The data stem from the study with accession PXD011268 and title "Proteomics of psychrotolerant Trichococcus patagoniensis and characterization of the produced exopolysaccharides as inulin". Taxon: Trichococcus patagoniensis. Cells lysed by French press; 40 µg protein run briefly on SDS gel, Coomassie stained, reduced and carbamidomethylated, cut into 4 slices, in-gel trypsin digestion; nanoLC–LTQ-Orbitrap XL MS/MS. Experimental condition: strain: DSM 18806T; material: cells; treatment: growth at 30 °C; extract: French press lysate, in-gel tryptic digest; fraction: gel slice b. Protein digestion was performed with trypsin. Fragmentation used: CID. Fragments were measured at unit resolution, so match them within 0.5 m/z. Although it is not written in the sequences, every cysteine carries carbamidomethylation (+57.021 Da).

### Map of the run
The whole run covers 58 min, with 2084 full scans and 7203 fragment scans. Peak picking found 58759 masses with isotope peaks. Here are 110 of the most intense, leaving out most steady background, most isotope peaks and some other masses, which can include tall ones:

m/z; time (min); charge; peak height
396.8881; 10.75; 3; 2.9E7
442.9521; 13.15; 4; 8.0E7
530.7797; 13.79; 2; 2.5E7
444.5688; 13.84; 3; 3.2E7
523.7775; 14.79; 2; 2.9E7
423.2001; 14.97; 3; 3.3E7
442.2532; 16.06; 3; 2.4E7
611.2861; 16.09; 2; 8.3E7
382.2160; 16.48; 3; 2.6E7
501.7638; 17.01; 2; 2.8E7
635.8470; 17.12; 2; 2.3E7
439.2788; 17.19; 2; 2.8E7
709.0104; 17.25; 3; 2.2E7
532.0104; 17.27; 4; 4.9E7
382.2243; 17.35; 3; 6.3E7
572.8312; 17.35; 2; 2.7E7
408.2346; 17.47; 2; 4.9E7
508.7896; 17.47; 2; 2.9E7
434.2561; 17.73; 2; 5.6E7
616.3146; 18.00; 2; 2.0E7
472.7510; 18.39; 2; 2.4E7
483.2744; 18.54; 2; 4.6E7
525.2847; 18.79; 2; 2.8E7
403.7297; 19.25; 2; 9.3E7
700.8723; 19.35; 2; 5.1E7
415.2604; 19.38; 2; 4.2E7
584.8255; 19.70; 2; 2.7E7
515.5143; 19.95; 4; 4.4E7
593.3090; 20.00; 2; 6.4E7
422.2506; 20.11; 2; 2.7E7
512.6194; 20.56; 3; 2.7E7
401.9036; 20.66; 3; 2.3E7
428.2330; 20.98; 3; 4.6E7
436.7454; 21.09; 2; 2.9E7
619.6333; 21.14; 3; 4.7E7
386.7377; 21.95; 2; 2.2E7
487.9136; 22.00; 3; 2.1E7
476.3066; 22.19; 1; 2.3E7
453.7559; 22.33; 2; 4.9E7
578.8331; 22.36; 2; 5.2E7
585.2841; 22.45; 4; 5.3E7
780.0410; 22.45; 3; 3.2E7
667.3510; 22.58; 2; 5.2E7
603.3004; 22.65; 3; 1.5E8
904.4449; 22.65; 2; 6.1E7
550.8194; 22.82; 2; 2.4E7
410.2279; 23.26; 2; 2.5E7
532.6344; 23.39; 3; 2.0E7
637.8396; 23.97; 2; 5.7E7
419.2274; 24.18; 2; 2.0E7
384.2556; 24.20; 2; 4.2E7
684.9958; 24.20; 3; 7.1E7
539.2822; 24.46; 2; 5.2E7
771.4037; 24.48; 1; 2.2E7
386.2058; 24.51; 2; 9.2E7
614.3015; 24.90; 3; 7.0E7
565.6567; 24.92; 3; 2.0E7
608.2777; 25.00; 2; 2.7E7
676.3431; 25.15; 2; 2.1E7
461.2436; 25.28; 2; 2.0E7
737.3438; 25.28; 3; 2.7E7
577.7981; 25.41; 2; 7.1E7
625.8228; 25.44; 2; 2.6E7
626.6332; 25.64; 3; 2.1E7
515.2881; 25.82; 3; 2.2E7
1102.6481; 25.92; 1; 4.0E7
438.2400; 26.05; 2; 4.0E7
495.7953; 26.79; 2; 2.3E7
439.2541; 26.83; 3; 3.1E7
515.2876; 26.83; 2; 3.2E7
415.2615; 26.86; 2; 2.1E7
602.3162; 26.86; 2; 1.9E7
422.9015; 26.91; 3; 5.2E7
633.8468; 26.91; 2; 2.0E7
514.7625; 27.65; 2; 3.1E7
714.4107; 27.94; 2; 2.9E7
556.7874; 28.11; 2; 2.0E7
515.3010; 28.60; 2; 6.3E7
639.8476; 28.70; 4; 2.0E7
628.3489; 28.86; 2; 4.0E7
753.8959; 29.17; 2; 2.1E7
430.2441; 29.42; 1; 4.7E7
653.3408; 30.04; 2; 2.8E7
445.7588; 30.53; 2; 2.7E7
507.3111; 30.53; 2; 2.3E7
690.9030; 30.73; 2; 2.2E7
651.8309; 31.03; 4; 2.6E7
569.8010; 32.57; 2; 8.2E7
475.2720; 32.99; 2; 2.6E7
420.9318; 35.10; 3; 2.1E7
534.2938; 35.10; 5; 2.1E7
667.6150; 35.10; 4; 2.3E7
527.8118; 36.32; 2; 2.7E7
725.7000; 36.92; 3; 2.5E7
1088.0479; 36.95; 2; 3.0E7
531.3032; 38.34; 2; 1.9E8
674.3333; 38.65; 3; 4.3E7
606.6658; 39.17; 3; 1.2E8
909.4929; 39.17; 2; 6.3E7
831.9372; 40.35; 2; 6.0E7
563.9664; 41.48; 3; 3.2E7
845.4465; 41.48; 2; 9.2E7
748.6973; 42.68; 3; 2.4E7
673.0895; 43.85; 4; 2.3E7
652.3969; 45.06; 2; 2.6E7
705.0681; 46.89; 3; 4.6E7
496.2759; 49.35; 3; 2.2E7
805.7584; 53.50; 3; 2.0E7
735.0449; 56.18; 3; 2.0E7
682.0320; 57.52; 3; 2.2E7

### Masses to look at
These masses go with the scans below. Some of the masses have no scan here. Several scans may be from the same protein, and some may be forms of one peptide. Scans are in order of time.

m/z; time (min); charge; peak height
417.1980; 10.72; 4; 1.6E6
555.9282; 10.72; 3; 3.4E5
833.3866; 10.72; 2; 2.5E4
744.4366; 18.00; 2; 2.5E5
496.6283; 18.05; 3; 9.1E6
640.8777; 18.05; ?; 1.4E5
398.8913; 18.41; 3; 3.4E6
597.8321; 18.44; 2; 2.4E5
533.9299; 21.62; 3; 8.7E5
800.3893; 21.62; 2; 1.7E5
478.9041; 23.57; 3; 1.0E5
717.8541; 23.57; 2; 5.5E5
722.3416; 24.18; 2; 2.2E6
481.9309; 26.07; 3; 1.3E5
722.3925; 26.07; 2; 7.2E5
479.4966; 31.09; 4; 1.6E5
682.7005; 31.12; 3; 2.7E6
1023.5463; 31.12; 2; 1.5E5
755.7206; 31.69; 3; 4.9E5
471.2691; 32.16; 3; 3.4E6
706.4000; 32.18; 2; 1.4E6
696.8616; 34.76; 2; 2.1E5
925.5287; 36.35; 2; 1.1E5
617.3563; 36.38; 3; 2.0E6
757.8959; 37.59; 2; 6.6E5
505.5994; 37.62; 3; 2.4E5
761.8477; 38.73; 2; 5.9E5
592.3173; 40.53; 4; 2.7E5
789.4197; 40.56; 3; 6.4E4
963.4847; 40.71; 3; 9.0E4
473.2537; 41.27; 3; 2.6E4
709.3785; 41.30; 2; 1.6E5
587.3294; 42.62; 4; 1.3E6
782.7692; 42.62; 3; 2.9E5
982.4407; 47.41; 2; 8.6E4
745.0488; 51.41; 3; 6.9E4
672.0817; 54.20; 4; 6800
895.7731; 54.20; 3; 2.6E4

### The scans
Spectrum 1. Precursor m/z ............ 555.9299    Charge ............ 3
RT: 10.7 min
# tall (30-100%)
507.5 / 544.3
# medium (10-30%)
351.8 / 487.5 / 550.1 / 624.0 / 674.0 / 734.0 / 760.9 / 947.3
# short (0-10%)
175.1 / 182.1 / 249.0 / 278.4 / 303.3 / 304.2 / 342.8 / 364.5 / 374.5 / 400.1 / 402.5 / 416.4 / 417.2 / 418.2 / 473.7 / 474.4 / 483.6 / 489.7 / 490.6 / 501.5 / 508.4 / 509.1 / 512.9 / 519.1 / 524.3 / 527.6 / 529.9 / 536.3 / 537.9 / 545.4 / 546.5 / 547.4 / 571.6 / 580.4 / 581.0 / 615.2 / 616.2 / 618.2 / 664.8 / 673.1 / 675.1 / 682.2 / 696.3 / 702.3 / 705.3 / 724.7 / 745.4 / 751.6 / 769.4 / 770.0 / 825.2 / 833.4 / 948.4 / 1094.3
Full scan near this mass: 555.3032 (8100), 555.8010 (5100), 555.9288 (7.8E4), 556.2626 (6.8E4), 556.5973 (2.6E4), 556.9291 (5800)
Ranked matches: {"QAGYSADRDFHDRK": "99%"}
Labelled peaks:
278.4	y4(2+)
303.3	y2
351.8	y5(2+)
418.2	y3
473.7	b9-18(2+)
487.5	y7(2+)
507.5	b13(3+) or b5
550.1	precursor-18(3+)
580.4	y9(2+)
624.0	y10(2+)
673.1	b12-18(2+)
734.0	y12(2+)
769.4	y13(2+)
947.3	b9-17
948.4	b9-17 13C

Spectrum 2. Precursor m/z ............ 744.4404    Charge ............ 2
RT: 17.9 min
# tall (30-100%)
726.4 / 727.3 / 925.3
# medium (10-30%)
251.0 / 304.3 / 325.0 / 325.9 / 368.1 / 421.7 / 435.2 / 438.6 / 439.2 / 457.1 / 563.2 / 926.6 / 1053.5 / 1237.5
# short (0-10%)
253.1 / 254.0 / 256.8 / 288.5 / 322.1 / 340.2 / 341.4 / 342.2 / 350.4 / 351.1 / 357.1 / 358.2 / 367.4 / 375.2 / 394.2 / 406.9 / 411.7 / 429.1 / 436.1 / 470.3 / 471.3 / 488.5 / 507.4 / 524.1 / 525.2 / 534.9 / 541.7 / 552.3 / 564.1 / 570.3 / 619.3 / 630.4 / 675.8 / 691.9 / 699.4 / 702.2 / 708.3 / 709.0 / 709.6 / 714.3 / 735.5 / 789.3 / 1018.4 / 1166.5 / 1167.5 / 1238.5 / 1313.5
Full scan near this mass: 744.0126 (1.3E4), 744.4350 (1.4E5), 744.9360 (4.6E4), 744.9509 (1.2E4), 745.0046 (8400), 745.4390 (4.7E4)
Ranked matches: {"HIALKPEGTAPVVR": "99%"}
Labelled peaks:
251.0	b2
322.1	b3
435.2	b4
436.1	b4 13C
470.3	y4
563.2	b5
564.1	b5 13C
619.3	y12(2+)
675.8	y13(2+)
699.4	y7
735.5	precursor-18(2+)
789.3	b7
925.3	y9
1018.4	b10
1053.5	y10
1166.5	y11
1167.5	y11 13C
1237.5	y12
1238.5	y12 13C
1313.5	b13

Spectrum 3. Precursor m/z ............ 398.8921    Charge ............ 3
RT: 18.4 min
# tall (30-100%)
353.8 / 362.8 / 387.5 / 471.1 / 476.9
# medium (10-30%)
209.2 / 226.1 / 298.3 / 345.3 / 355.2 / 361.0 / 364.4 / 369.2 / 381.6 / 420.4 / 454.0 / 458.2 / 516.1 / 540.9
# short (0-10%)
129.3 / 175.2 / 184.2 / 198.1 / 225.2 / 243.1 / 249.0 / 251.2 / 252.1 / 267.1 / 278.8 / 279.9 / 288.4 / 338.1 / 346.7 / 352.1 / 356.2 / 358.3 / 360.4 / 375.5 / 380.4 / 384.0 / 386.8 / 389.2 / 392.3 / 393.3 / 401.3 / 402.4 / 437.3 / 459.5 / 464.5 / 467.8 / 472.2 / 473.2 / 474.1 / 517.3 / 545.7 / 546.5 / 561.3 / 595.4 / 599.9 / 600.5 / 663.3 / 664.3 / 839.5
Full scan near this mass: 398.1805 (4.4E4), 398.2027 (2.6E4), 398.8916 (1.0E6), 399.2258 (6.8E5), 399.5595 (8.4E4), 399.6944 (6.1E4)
Ranked matches: {"NKLDEHGLLR": "99%"}
Labelled peaks:
175.2	y1
225.2	b2-18
226.1	b2-17
243.1	b2
298.3	y5(2+)
353.8	y6-18(2+)
361.0	y9(3+) or b6-17(2+)
362.8	y6(2+)
369.2	b6(2+)
401.3	y3
420.4	y7(2+)
454.0	b8(2+) or b4-17
458.2	y4
471.1	b4
472.2	b4 13C
476.9	y8(2+)
540.9	y9(2+)
595.4	y5
839.5	y7

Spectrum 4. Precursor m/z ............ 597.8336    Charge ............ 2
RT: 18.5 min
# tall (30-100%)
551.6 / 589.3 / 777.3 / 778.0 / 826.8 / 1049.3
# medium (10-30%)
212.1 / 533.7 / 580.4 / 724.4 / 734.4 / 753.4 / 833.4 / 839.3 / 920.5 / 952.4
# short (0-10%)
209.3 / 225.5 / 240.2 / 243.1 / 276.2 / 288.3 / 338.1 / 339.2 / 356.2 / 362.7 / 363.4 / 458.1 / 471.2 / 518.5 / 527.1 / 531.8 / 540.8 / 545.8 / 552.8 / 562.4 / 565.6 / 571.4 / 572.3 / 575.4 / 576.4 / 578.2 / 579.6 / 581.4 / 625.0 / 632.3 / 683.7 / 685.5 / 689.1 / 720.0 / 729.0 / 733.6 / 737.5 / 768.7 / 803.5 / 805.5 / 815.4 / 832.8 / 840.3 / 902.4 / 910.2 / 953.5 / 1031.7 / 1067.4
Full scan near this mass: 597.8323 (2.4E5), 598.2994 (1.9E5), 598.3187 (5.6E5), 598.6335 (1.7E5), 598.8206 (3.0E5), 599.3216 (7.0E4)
The same neutral mass as scan 3, in a different charge state and at about the same time. Shared peaks include that scan's b2, b4 and y7.
Ranked matches: {"NKLDEHGLLR": "99%"}
Labelled peaks:
243.1	b2
288.3	y2
338.1	b3-18
339.2	b3-17
356.2	b3
471.2	b4
589.3	precursor-18(2+)
724.4	y6
737.5	b6
777.3	b7-17
839.3	y7
840.3	y7 13C
952.4	y8
953.5	y8 13C

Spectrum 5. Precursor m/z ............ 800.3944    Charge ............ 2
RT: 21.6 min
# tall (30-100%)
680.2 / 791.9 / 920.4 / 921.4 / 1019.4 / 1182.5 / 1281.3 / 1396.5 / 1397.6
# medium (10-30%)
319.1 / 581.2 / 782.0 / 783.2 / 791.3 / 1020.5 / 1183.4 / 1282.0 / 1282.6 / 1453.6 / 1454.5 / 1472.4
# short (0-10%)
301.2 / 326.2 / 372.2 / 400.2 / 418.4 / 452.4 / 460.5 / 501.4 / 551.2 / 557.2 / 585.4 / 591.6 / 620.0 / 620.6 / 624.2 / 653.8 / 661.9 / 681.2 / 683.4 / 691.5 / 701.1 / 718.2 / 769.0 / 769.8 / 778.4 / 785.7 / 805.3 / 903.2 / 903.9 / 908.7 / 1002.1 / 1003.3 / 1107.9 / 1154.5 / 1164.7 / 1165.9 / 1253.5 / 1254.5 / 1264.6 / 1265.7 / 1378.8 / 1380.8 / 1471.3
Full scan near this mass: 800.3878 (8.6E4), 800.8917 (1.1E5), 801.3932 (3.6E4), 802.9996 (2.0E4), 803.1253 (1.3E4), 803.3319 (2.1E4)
Ranked matches: {"RAGSFTANDVYVDGK": "99%"}
Labelled peaks:
319.1	y3
372.2	b4
400.2	y4-18
581.2	y5
680.2	y6
681.2	y6 13C
791.3	precursor-18(2+)
805.3	b8
920.4	b9
921.4	b9 13C
1019.4	b10
1020.5	b10 13C
1154.5	a11
1182.5	b11
1183.4	b11 13C
1253.5	a12
1264.6	b12-17
1396.5	b13
1397.6	b13 13C
1453.6	b14
1454.5	b14 13C

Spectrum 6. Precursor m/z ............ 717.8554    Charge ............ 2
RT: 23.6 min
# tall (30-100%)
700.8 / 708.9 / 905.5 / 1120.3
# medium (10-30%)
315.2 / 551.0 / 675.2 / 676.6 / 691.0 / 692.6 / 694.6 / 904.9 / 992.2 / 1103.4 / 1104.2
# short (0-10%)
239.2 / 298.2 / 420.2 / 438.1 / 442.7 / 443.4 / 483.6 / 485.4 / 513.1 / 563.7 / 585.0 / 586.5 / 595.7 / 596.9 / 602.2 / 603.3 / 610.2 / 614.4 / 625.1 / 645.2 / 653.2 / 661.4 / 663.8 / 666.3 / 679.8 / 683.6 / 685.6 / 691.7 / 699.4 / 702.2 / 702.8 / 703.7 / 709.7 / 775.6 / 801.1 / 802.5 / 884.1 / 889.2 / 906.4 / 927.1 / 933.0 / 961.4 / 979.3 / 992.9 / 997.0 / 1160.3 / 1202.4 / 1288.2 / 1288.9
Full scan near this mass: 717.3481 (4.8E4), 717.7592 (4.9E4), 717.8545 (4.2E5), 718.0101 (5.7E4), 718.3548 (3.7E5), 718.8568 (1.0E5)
Ranked matches: {"WQQSPAGELYQK": "99%"}
Labelled peaks:
315.2	b2
438.1	y3
513.1	b4-17
551.0	y4
610.2	b5-17
708.9	precursor-18(2+)
884.1	b8
905.5	y8
906.4	y8 13C
979.3	b9-18
992.2	y9
1103.4	y10-17
1104.2	y10-17 13C
1120.3	y10
1160.3	b10

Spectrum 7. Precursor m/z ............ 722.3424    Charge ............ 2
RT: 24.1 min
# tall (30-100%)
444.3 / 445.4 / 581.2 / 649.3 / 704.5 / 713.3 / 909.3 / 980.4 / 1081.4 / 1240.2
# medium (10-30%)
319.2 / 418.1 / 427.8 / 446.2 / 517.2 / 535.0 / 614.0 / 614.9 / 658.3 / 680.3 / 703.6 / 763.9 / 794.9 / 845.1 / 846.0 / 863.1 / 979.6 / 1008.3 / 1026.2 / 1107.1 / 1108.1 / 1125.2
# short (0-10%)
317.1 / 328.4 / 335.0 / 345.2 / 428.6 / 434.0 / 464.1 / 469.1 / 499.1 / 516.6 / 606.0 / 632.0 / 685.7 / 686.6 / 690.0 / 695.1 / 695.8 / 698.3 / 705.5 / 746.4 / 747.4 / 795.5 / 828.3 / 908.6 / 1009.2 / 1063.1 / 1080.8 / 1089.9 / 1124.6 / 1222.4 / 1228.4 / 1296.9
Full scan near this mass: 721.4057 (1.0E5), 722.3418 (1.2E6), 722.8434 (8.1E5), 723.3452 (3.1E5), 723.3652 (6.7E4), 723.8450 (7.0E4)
Compared with scan 5, this peptide measures about 156.10 Da lighter. Shared peaks include that scan's y3, y5 and y6. Moved by the same mass: scan 5's b8 to 649.3 (b7 here), b10 to 863.1 (b9 here), b11 to 1026.2 (b10 here), b13 to 1240.2 (b12 here).
Ranked matches: {"AGSFTANDVYVDGK": "99%"}
Labelled peaks:
319.2	y3
335.0	a4
345.2	b4-18
418.1	y4
464.1	b5
517.2	b6-18
535.0	b6
581.2	y5
649.3	b7
658.3	y12(2+)
680.3	y6
713.3	precursor-18(2+)
863.1	b9
909.3	y8
980.4	y9
1008.3	b10-18
1026.2	b10
1081.4	y10
1125.2	b11
1222.4	b12-18
1228.4	y11
1240.2	b12

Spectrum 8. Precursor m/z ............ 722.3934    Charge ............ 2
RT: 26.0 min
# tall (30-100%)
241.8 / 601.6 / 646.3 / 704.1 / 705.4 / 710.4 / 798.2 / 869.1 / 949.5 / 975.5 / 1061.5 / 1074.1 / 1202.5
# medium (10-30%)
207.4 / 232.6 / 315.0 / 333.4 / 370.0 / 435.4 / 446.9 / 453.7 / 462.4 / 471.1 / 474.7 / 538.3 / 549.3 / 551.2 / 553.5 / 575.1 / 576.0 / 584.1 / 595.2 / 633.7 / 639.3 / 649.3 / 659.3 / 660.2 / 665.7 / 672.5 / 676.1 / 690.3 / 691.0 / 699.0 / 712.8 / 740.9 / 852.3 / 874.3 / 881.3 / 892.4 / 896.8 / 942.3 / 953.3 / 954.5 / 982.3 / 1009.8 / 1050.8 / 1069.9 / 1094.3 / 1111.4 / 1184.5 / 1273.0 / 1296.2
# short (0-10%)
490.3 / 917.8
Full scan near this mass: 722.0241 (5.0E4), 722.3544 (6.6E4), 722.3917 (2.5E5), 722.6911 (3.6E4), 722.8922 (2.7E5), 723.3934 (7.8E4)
Ranked matches: {"LQQVTEVALETGR": "99%"}
Labelled peaks:
241.8	b2
370.0	b3
575.1	y5
601.6	y11(2+)
646.3	y6
665.7	y12(2+)
798.2	b7
852.3	b8-17
874.3	y8
975.5	y9
982.3	b9
1111.4	b10
1184.5	y11-18 or a11
1202.5	y11

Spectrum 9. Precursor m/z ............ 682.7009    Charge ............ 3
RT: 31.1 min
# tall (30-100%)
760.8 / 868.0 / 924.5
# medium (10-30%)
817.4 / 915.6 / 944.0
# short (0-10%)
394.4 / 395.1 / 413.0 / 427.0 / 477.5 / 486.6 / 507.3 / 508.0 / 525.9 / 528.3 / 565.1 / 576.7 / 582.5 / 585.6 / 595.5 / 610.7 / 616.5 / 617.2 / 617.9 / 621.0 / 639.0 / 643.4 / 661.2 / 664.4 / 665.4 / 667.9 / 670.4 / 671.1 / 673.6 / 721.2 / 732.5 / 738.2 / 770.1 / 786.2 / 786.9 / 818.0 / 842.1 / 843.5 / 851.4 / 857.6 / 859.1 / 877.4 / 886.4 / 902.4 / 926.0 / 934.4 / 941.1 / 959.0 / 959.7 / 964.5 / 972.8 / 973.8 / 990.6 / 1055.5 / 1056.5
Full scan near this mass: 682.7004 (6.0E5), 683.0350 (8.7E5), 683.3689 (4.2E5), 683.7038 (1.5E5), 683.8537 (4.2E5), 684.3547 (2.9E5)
Ranked matches: {"VVLTIGEDELNNKQAQFK": "99%"}
Labelled peaks:
760.8	y13(2+)
817.4	y14(2+)
868.0	y15(2+)
915.6	y16-18(2+)
924.5	y16(2+)

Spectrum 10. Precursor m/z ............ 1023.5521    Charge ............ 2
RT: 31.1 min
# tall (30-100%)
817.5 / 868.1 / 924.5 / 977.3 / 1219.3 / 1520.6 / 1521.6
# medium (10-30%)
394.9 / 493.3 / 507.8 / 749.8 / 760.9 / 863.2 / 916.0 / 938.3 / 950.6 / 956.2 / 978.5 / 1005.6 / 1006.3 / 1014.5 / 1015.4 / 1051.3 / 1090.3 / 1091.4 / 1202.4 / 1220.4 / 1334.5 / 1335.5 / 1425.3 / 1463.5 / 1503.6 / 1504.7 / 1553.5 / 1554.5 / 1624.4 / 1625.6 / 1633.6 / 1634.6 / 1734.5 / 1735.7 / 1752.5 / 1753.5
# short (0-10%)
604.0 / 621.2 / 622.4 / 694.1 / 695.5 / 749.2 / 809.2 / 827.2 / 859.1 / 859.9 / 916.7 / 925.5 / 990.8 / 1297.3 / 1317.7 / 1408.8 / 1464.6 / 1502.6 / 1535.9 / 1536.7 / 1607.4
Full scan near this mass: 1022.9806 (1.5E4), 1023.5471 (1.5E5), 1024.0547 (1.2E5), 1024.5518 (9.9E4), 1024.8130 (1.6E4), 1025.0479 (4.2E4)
Same neutral mass as scan 9, in a different charge state and at about the same time. Recurring here: scan 9's y13(2+), y14(2+), y15(2+) and y16(2+).
Ranked matches: {"VVLTIGEDELNNKQAQFK": "99%"}
Labelled peaks:
394.9	b4-18
604.0	y5-17
621.2	y5
694.1	b7-18
749.2	y6
760.9	y13(2+)
809.2	b8-18
817.5	y14(2+)
827.2	b8
863.2	y7
868.1	y15(2+)
924.5	y16(2+)
938.3	b9-18
956.2	b9
977.3	y8
978.5	y8 13C
1014.5	precursor-18(2+)
1051.3	b10-18
1090.3	y9
1091.4	y9 13C
1202.4	y10-17
1219.3	y10
1220.4	y10 13C
1297.3	b12
1334.5	y11
1335.5	y11 13C
1463.5	y12
1464.6	y12 13C
1502.6	y13-18
1503.6	y13-17
1504.7	y13-17 13C
1520.6	y13
1521.6	y13 13C
1536.7	b14-17
1553.5	b14
1554.5	b14 13C
1607.4	b15-17
1624.4	b15
1633.6	y14
1634.6	y14 13C
1734.5	y15
1735.7	b16-17
1752.5	b16
1753.5	b16 13C

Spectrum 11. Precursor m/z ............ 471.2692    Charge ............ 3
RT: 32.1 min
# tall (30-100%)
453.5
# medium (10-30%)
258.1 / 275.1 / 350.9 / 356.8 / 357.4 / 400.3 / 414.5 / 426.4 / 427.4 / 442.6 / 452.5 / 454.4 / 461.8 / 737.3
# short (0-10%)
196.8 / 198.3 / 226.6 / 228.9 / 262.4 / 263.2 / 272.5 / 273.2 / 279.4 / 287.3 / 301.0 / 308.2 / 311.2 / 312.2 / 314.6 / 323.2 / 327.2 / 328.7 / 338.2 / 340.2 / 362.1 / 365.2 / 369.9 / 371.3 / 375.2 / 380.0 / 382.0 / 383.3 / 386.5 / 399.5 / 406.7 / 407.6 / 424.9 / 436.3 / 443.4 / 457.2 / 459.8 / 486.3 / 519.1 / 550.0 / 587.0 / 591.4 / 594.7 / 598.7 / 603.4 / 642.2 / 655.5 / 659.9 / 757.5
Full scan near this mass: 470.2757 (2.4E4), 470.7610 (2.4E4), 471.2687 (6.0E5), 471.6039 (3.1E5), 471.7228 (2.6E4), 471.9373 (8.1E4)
Ranked matches: {"NKDLLAGPDILSR": "90%"}
Labelled peaks:
328.7	b6(2+)
340.2	b3-18
350.9	y6(2+)
356.8	b7(2+)
375.2	y3
453.5	b4-18 or b9-18(2+)
519.1	y10-18(2+) or b10(2+)
603.4	y5
655.5	b6
757.5	y7

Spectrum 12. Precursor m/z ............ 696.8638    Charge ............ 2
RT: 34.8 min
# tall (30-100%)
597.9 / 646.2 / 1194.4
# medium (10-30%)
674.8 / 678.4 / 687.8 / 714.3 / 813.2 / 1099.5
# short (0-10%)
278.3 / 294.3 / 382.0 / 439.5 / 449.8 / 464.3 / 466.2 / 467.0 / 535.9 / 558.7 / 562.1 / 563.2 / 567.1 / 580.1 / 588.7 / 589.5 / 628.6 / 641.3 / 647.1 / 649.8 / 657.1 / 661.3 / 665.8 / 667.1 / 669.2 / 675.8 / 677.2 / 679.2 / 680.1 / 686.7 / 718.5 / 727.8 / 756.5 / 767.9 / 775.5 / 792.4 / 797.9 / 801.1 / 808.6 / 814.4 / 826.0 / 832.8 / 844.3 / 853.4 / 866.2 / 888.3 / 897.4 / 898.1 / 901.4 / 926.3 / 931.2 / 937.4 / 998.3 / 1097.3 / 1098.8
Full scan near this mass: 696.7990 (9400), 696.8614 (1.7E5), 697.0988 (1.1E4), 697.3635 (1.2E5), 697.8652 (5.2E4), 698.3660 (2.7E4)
Ranked matches: {"TPPGNIVFTGDFK": "99%"}
Labelled peaks:
466.2	y4
467.0	b5
562.1	b6-18
567.1	y5
580.1	b6
597.9	y11(2+)
646.2	y12(2+)
661.3	b7-18
687.8	precursor-18(2+)
714.3	y6
813.2	y7
814.4	y7 13C
926.3	y8
1097.3	y10
1099.5	b11
1194.4	y11

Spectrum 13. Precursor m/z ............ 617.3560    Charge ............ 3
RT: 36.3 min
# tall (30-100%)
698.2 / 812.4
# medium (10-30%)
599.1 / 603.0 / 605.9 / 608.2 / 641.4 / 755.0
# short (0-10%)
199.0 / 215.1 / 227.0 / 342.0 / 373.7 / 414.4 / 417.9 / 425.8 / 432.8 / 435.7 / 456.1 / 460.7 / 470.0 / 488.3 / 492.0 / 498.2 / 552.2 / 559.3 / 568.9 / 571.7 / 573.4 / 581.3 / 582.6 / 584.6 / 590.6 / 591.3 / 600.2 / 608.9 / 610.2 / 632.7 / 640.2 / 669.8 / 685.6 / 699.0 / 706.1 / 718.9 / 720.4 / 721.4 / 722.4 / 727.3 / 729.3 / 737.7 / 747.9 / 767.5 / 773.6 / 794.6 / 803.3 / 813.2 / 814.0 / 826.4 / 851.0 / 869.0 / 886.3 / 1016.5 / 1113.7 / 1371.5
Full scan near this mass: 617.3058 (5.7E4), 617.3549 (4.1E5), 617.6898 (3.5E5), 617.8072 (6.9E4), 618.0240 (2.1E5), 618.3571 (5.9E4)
Ranked matches: {"LLDLNAPNIIVQNEKR": "99%"}
Labelled peaks:
199.0	a2
227.0	b2
342.0	b3
552.2	b5-17
605.9	y10(2+)
640.2	b6
641.4	y11(2+)
698.2	y12(2+)
755.0	y13(2+)
803.3	y14-18(2+)
812.4	y14(2+)
869.0	y15(2+)
886.3	y7
1113.7	y9

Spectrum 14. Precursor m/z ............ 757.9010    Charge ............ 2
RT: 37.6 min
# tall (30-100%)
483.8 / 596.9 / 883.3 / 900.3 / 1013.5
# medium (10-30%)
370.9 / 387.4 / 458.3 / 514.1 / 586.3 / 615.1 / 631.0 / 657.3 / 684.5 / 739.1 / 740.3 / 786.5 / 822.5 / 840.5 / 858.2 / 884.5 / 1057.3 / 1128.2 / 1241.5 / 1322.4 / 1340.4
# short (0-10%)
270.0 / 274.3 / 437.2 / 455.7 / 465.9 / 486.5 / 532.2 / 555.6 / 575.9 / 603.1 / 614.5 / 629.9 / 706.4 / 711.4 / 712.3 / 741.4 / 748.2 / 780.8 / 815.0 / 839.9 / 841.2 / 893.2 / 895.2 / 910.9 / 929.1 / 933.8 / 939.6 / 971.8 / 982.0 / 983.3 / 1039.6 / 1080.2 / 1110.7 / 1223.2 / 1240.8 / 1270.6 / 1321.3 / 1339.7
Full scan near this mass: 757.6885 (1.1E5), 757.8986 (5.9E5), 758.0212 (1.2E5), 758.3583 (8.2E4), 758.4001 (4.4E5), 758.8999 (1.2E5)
Ranked matches: {"ESGDLINEAQAIVR": "99%"}
Labelled peaks:
370.9	b4-18
387.4	y3
458.3	y4
586.3	y5
596.9	b6-18
615.1	b6
657.3	y6
786.5	y7
841.2	b8-17
858.2	b8
883.3	y8-17
884.5	y8-17 13C
900.3	y8
929.1	b9
1013.5	y9
1057.3	b10
1128.2	b11
1241.5	y11 or b12
1340.4	b13

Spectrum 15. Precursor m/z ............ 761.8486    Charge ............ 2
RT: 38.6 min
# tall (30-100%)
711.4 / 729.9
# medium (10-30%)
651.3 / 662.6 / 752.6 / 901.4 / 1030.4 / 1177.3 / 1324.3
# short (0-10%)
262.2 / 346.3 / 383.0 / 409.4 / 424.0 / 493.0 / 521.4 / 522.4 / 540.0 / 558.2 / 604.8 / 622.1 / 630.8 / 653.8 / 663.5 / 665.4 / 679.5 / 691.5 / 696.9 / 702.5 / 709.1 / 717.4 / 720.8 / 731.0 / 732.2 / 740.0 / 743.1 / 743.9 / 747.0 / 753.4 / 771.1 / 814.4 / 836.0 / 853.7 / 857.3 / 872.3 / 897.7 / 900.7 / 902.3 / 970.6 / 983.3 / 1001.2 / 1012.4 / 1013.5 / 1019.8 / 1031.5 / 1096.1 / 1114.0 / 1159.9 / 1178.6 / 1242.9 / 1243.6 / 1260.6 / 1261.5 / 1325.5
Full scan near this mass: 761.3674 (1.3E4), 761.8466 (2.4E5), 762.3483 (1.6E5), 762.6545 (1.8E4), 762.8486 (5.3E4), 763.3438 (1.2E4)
Ranked matches: {"TPM(ox)FESYELFSR": "99%"}
Labelled peaks:
262.2	y2
409.4	y3
493.0	b4
522.4	y4
622.1	b5
651.3	y5
662.6	y10(2+)
709.1	b6
711.4	y11(2+)
752.6	precursor-18(2+)
814.4	y6
872.3	b7
901.4	y7
902.3	y7 13C
983.3	b8-18
1001.2	b8
1030.4	y8
1031.5	y8 13C
1177.3	y9
1324.3	y10
1325.5	y10 13C

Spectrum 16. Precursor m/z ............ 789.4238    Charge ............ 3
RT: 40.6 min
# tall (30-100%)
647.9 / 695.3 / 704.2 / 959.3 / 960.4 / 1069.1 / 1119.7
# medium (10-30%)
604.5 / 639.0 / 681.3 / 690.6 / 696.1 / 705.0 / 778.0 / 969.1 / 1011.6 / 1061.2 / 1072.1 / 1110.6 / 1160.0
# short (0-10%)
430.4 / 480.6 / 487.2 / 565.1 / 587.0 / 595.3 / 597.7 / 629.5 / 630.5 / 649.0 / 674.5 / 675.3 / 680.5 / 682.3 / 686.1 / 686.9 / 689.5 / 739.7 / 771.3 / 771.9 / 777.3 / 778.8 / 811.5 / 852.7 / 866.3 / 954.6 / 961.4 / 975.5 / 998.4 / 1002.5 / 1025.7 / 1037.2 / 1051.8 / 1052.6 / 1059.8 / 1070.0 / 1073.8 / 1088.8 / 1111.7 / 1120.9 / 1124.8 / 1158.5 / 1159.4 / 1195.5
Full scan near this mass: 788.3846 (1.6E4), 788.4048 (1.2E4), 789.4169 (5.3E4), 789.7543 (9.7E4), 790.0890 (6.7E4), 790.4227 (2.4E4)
Ranked matches: {"KTSISFFGTTHSIPDTMGIVVK": "99%"}
Labelled peaks:
595.3	b11-18(2+)
604.5	b11(2+)
639.0	b12-17(2+) or b12-18(2+)
647.9	b12(2+)
690.6	y13-17(2+) or y13-18(2+)
695.3	b13-18(2+)
704.2	b13(2+)
778.0	y15(2+)
959.3	y9
960.4	y9 13C
969.1	y18(2+) or b9
1011.6	b19(2+)
1025.7	y19(2+)
1061.2	b20(2+)
1069.1	y20(2+)
1072.1	y10
1110.6	b21(2+) or y21-18(2+)
1119.7	y21(2+)
1159.4	y11

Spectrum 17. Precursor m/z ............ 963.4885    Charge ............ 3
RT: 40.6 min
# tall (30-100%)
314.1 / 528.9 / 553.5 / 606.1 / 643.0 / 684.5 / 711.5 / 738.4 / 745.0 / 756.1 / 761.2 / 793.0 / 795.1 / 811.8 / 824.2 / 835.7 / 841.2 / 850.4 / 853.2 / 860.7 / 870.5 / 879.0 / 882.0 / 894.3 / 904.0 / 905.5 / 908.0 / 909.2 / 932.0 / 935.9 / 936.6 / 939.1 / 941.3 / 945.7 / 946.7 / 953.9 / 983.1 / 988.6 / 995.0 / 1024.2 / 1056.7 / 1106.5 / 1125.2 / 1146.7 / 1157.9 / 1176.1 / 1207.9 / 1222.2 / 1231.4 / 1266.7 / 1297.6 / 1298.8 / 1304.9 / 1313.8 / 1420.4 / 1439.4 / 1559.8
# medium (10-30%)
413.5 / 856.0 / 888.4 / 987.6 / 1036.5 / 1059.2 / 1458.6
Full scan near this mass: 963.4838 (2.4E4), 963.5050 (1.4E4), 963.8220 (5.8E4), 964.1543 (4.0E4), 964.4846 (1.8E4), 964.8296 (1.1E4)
Ranked matches: {"ELNSLPADKVLIMCTGSQGEPMAALSR": "90%"}
Labelled peaks:
793.0	b14(2+)
1059.2	y10
1146.7	y11
1222.2	b23(2+)
1266.7	y24(2+)

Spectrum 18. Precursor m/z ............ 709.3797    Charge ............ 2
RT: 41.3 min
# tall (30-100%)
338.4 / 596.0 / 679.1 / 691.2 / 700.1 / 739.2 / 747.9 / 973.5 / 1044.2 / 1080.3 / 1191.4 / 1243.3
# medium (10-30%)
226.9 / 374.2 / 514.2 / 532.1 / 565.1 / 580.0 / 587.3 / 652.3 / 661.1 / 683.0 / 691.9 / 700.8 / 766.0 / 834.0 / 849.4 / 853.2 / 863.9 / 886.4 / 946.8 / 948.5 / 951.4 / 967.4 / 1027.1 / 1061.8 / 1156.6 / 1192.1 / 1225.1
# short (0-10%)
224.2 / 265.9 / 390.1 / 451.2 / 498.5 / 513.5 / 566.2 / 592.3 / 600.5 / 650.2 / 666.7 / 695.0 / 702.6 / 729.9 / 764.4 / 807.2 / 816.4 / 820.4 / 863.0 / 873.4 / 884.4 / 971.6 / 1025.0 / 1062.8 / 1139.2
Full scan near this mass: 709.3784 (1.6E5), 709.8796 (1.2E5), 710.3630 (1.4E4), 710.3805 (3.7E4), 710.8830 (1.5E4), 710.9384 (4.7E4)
Ranked matches: {"IIFASFSSNIYR": "99%"}
Labelled peaks:
226.9	b2
374.2	b3
451.2	y3
513.5	y9-18(2+)
514.2	b5-18
532.1	b5
565.1	y4
566.2	y4 13C
596.0	y10(2+)
652.3	y5
661.1	b6-18
679.1	b6
700.1	precursor-18(2+)
739.2	y6
853.2	b8
886.4	y7
967.4	b9
973.5	y8
1044.2	y9
1080.3	b10
1191.4	y10
1243.3	b11

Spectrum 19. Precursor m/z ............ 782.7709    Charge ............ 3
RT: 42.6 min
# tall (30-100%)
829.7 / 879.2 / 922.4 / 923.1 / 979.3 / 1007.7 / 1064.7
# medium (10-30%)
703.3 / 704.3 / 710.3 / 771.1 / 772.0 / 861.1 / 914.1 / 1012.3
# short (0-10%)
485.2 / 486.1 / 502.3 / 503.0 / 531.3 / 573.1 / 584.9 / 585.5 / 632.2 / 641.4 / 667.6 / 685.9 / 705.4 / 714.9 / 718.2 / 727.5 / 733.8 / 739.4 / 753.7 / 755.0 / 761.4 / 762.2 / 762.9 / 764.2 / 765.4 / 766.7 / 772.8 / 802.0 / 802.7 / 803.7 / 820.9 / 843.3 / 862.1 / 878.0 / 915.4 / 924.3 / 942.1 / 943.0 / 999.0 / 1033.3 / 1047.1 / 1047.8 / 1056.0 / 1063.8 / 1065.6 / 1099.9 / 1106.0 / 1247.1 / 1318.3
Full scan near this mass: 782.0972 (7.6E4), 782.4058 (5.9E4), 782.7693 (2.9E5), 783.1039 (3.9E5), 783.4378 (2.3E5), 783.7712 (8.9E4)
Ranked matches: {"FANGLSVNDFLRPNSVLNLKK": "99%"}
Labelled peaks:
704.3	y19-18(3+)
710.3	y19(3+)
714.9	y12(2+)
829.7	y14(2+)
879.2	y15(2+)
979.3	y17(2+)
1007.7	y18(2+)
1056.0	y19-18(2+) or y19-17(2+)
1064.7	y19(2+)

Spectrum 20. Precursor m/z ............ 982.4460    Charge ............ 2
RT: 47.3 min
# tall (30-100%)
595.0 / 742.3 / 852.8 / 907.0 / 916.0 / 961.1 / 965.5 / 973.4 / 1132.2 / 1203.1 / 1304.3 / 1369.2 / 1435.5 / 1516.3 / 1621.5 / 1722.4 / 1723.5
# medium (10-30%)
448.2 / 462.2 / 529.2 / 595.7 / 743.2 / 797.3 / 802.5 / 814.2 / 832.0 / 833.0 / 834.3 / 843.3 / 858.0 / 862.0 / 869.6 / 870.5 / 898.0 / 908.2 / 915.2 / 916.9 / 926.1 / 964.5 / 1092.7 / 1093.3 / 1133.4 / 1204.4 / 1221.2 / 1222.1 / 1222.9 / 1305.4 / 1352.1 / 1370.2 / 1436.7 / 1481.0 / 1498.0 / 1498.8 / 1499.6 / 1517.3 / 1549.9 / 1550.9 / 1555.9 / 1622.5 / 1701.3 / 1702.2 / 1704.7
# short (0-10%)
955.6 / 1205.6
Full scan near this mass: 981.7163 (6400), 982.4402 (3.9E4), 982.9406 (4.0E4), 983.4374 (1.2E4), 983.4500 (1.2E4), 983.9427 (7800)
Ranked matches: {"IQTADMTAFNEFFGKED": "99%"}
Labelled peaks:
448.2	y4
529.2	b5
595.0	y5
742.3	y6
814.2	b8-18
832.0	b8
862.0	y15(2+)
916.0	b16(2+)
973.4	precursor-18(2+)
1093.3	b10
1132.2	y9
1203.1	y10
1204.4	b11-18
1205.6	b11-18 13C
1304.3	y11
1305.4	y11 13C
1369.2	b12
1370.2	b12 13C
1435.5	y12
1516.3	b13
1517.3	b13 13C
1621.5	y14
1622.5	y14 13C
1722.4	y15
1723.5	y15 13C

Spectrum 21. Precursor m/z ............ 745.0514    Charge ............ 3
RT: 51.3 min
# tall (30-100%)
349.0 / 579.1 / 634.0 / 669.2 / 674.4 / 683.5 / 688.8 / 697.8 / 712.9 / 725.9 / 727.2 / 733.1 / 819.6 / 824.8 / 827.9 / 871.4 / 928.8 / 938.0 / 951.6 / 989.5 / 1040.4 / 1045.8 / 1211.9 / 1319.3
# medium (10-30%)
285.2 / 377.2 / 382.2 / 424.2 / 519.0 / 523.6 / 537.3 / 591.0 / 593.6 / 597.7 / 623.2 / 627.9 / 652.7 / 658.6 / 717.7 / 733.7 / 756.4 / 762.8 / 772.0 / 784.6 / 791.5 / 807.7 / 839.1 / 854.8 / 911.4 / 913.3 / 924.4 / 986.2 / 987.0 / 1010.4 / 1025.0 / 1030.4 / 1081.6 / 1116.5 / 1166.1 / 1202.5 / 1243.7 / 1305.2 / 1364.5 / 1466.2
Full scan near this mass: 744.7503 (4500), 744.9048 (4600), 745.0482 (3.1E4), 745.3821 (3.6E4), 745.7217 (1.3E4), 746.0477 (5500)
Ranked matches: {"DKEIVAQAPSILEFLSDDSR": "99%"}
Labelled peaks:
377.2	y3
579.1	y5
597.7	y10(2+)
697.8	b13(2+)
725.9	y13(2+)
756.4	a7
784.6	b7
824.8	y15(2+)
827.9	b15(2+)
871.4	b16(2+)
924.4	a9
928.8	b17(2+)
1030.4	b19(2+)
1081.6	y9

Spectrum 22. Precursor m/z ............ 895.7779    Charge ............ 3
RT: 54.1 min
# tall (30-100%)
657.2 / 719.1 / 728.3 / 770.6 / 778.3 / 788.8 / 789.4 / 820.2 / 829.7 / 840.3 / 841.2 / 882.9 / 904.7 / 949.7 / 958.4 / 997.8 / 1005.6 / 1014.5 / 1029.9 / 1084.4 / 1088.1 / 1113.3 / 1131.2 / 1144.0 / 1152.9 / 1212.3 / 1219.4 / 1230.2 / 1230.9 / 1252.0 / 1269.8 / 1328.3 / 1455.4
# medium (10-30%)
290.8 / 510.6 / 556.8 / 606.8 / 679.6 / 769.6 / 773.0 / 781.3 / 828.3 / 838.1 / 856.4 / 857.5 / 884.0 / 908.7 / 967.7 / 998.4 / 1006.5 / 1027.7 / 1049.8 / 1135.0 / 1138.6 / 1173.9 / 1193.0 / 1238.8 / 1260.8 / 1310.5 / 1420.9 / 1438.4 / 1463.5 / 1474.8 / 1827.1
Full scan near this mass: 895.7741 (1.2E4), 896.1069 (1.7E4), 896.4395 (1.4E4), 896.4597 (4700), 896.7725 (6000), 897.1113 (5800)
Ranked matches: {"TQAVM(ox)EIIQTVQENGDAALFEYAK": "99%"}
Labelled peaks:
657.2	y5
679.6	b12(2+)
728.3	y13(2+)
778.3	y14(2+)
789.4	b7
828.3	y15(2+)
829.7	b15(2+)
841.2	y7
958.4	b18(2+)
1005.6	y18(2+)
1027.7	y9
1084.4	y10
1131.2	b10
1135.0	y20-17(2+) or y20-18(2+)
1144.0	b21-18(2+) or y20(2+)
1152.9	b21(2+)
1193.0	y21(2+)
1269.8	b23(2+)
1310.5	y12-17
1438.4	y13-17
1455.4	y13

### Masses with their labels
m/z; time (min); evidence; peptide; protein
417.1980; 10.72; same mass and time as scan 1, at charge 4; QAGYSADRDFHDRK; hisS
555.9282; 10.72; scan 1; QAGYSADRDFHDRK; hisS
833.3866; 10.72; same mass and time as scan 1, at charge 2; QAGYSADRDFHDRK; hisS
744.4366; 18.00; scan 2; HIALKPEGTAPVVR; hisS
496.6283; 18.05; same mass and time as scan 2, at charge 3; HIALKPEGTAPVVR; hisS
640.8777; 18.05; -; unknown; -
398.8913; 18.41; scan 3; NKLDEHGLLR; rnj
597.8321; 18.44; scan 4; NKLDEHGLLR; rnj
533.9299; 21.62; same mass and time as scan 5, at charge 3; RAGSFTANDVYVDGK; rnj
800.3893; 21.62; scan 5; RAGSFTANDVYVDGK; rnj
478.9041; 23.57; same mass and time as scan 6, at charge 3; WQQSPAGELYQK; hisD
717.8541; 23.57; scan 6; WQQSPAGELYQK; hisD
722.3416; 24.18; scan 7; AGSFTANDVYVDGK; rnj
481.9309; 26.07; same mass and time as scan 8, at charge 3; LQQVTEVALETGR; rnj
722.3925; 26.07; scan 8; LQQVTEVALETGR; rnj
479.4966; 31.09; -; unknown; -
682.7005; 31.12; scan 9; VVLTIGEDELNNKQAQFK; hisS
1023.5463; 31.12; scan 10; VVLTIGEDELNNKQAQFK; hisS
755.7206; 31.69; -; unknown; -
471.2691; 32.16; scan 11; NKDLLAGPDILSR; rnj
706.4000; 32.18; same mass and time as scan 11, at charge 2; NKDLLAGPDILSR; rnj
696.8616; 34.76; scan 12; TPPGNIVFTGDFK; rnj
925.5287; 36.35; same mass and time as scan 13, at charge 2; LLDLNAPNIIVQNEKR; rpoC
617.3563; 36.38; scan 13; LLDLNAPNIIVQNEKR; rpoC
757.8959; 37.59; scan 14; ESGDLINEAQAIVR; rnj
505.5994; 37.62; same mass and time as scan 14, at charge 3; ESGDLINEAQAIVR; rnj
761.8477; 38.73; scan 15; TPM(ox)FESYELFSR; hisS
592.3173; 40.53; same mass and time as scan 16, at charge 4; KTSISFFGTTHSIPDTMGIVVK; rnj
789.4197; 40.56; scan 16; KTSISFFGTTHSIPDTMGIVVK; rnj
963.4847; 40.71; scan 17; ELNSLPADKVLIMCTGSQGEPMAALSR; rnj
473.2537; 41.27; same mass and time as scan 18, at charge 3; IIFASFSSNIYR; rnj
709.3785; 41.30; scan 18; IIFASFSSNIYR; rnj
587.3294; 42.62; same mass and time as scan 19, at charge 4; FANGLSVNDFLRPNSVLNLKK; hisD
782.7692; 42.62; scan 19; FANGLSVNDFLRPNSVLNLKK; hisD
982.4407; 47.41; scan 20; IQTADMTAFNEFFGKED; hisS
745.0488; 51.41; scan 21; DKEIVAQAPSILEFLSDDSR; hisS
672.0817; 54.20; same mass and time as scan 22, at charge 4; TQAVM(ox)EIIQTVQENGDAALFEYAK; hisD
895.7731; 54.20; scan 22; TQAVM(ox)EIIQTVQENGDAALFEYAK; hisD

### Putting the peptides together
- Scans 1, 2, 9, 10, 15, 20 and 21: 6 peptides of Histidine--tRNA ligase (hisS, A0A2T5IKC9). These scans cover residues 40-51, 74-87, 214-233, 354-367, 382-399 and 424-440 of its 440 residues.
- Scans 3, 4, 5, 7, 8, 11, 12, 14, 16, 17 and 18: 10 peptides of Ribonuclease J (rnj, A0A2T5IRA8). These scans cover residues 107-116, 133-167, 228-252, 286-312, 433-447, 479-491 and 498-511 of its 558 residues.
- Scans 6, 19 and 22: 3 peptides of Histidinol dehydrogenase (hisD, A0A2T5IDB5). These scans cover residues 22-45, 93-104 and 362-382 of its 416 residues.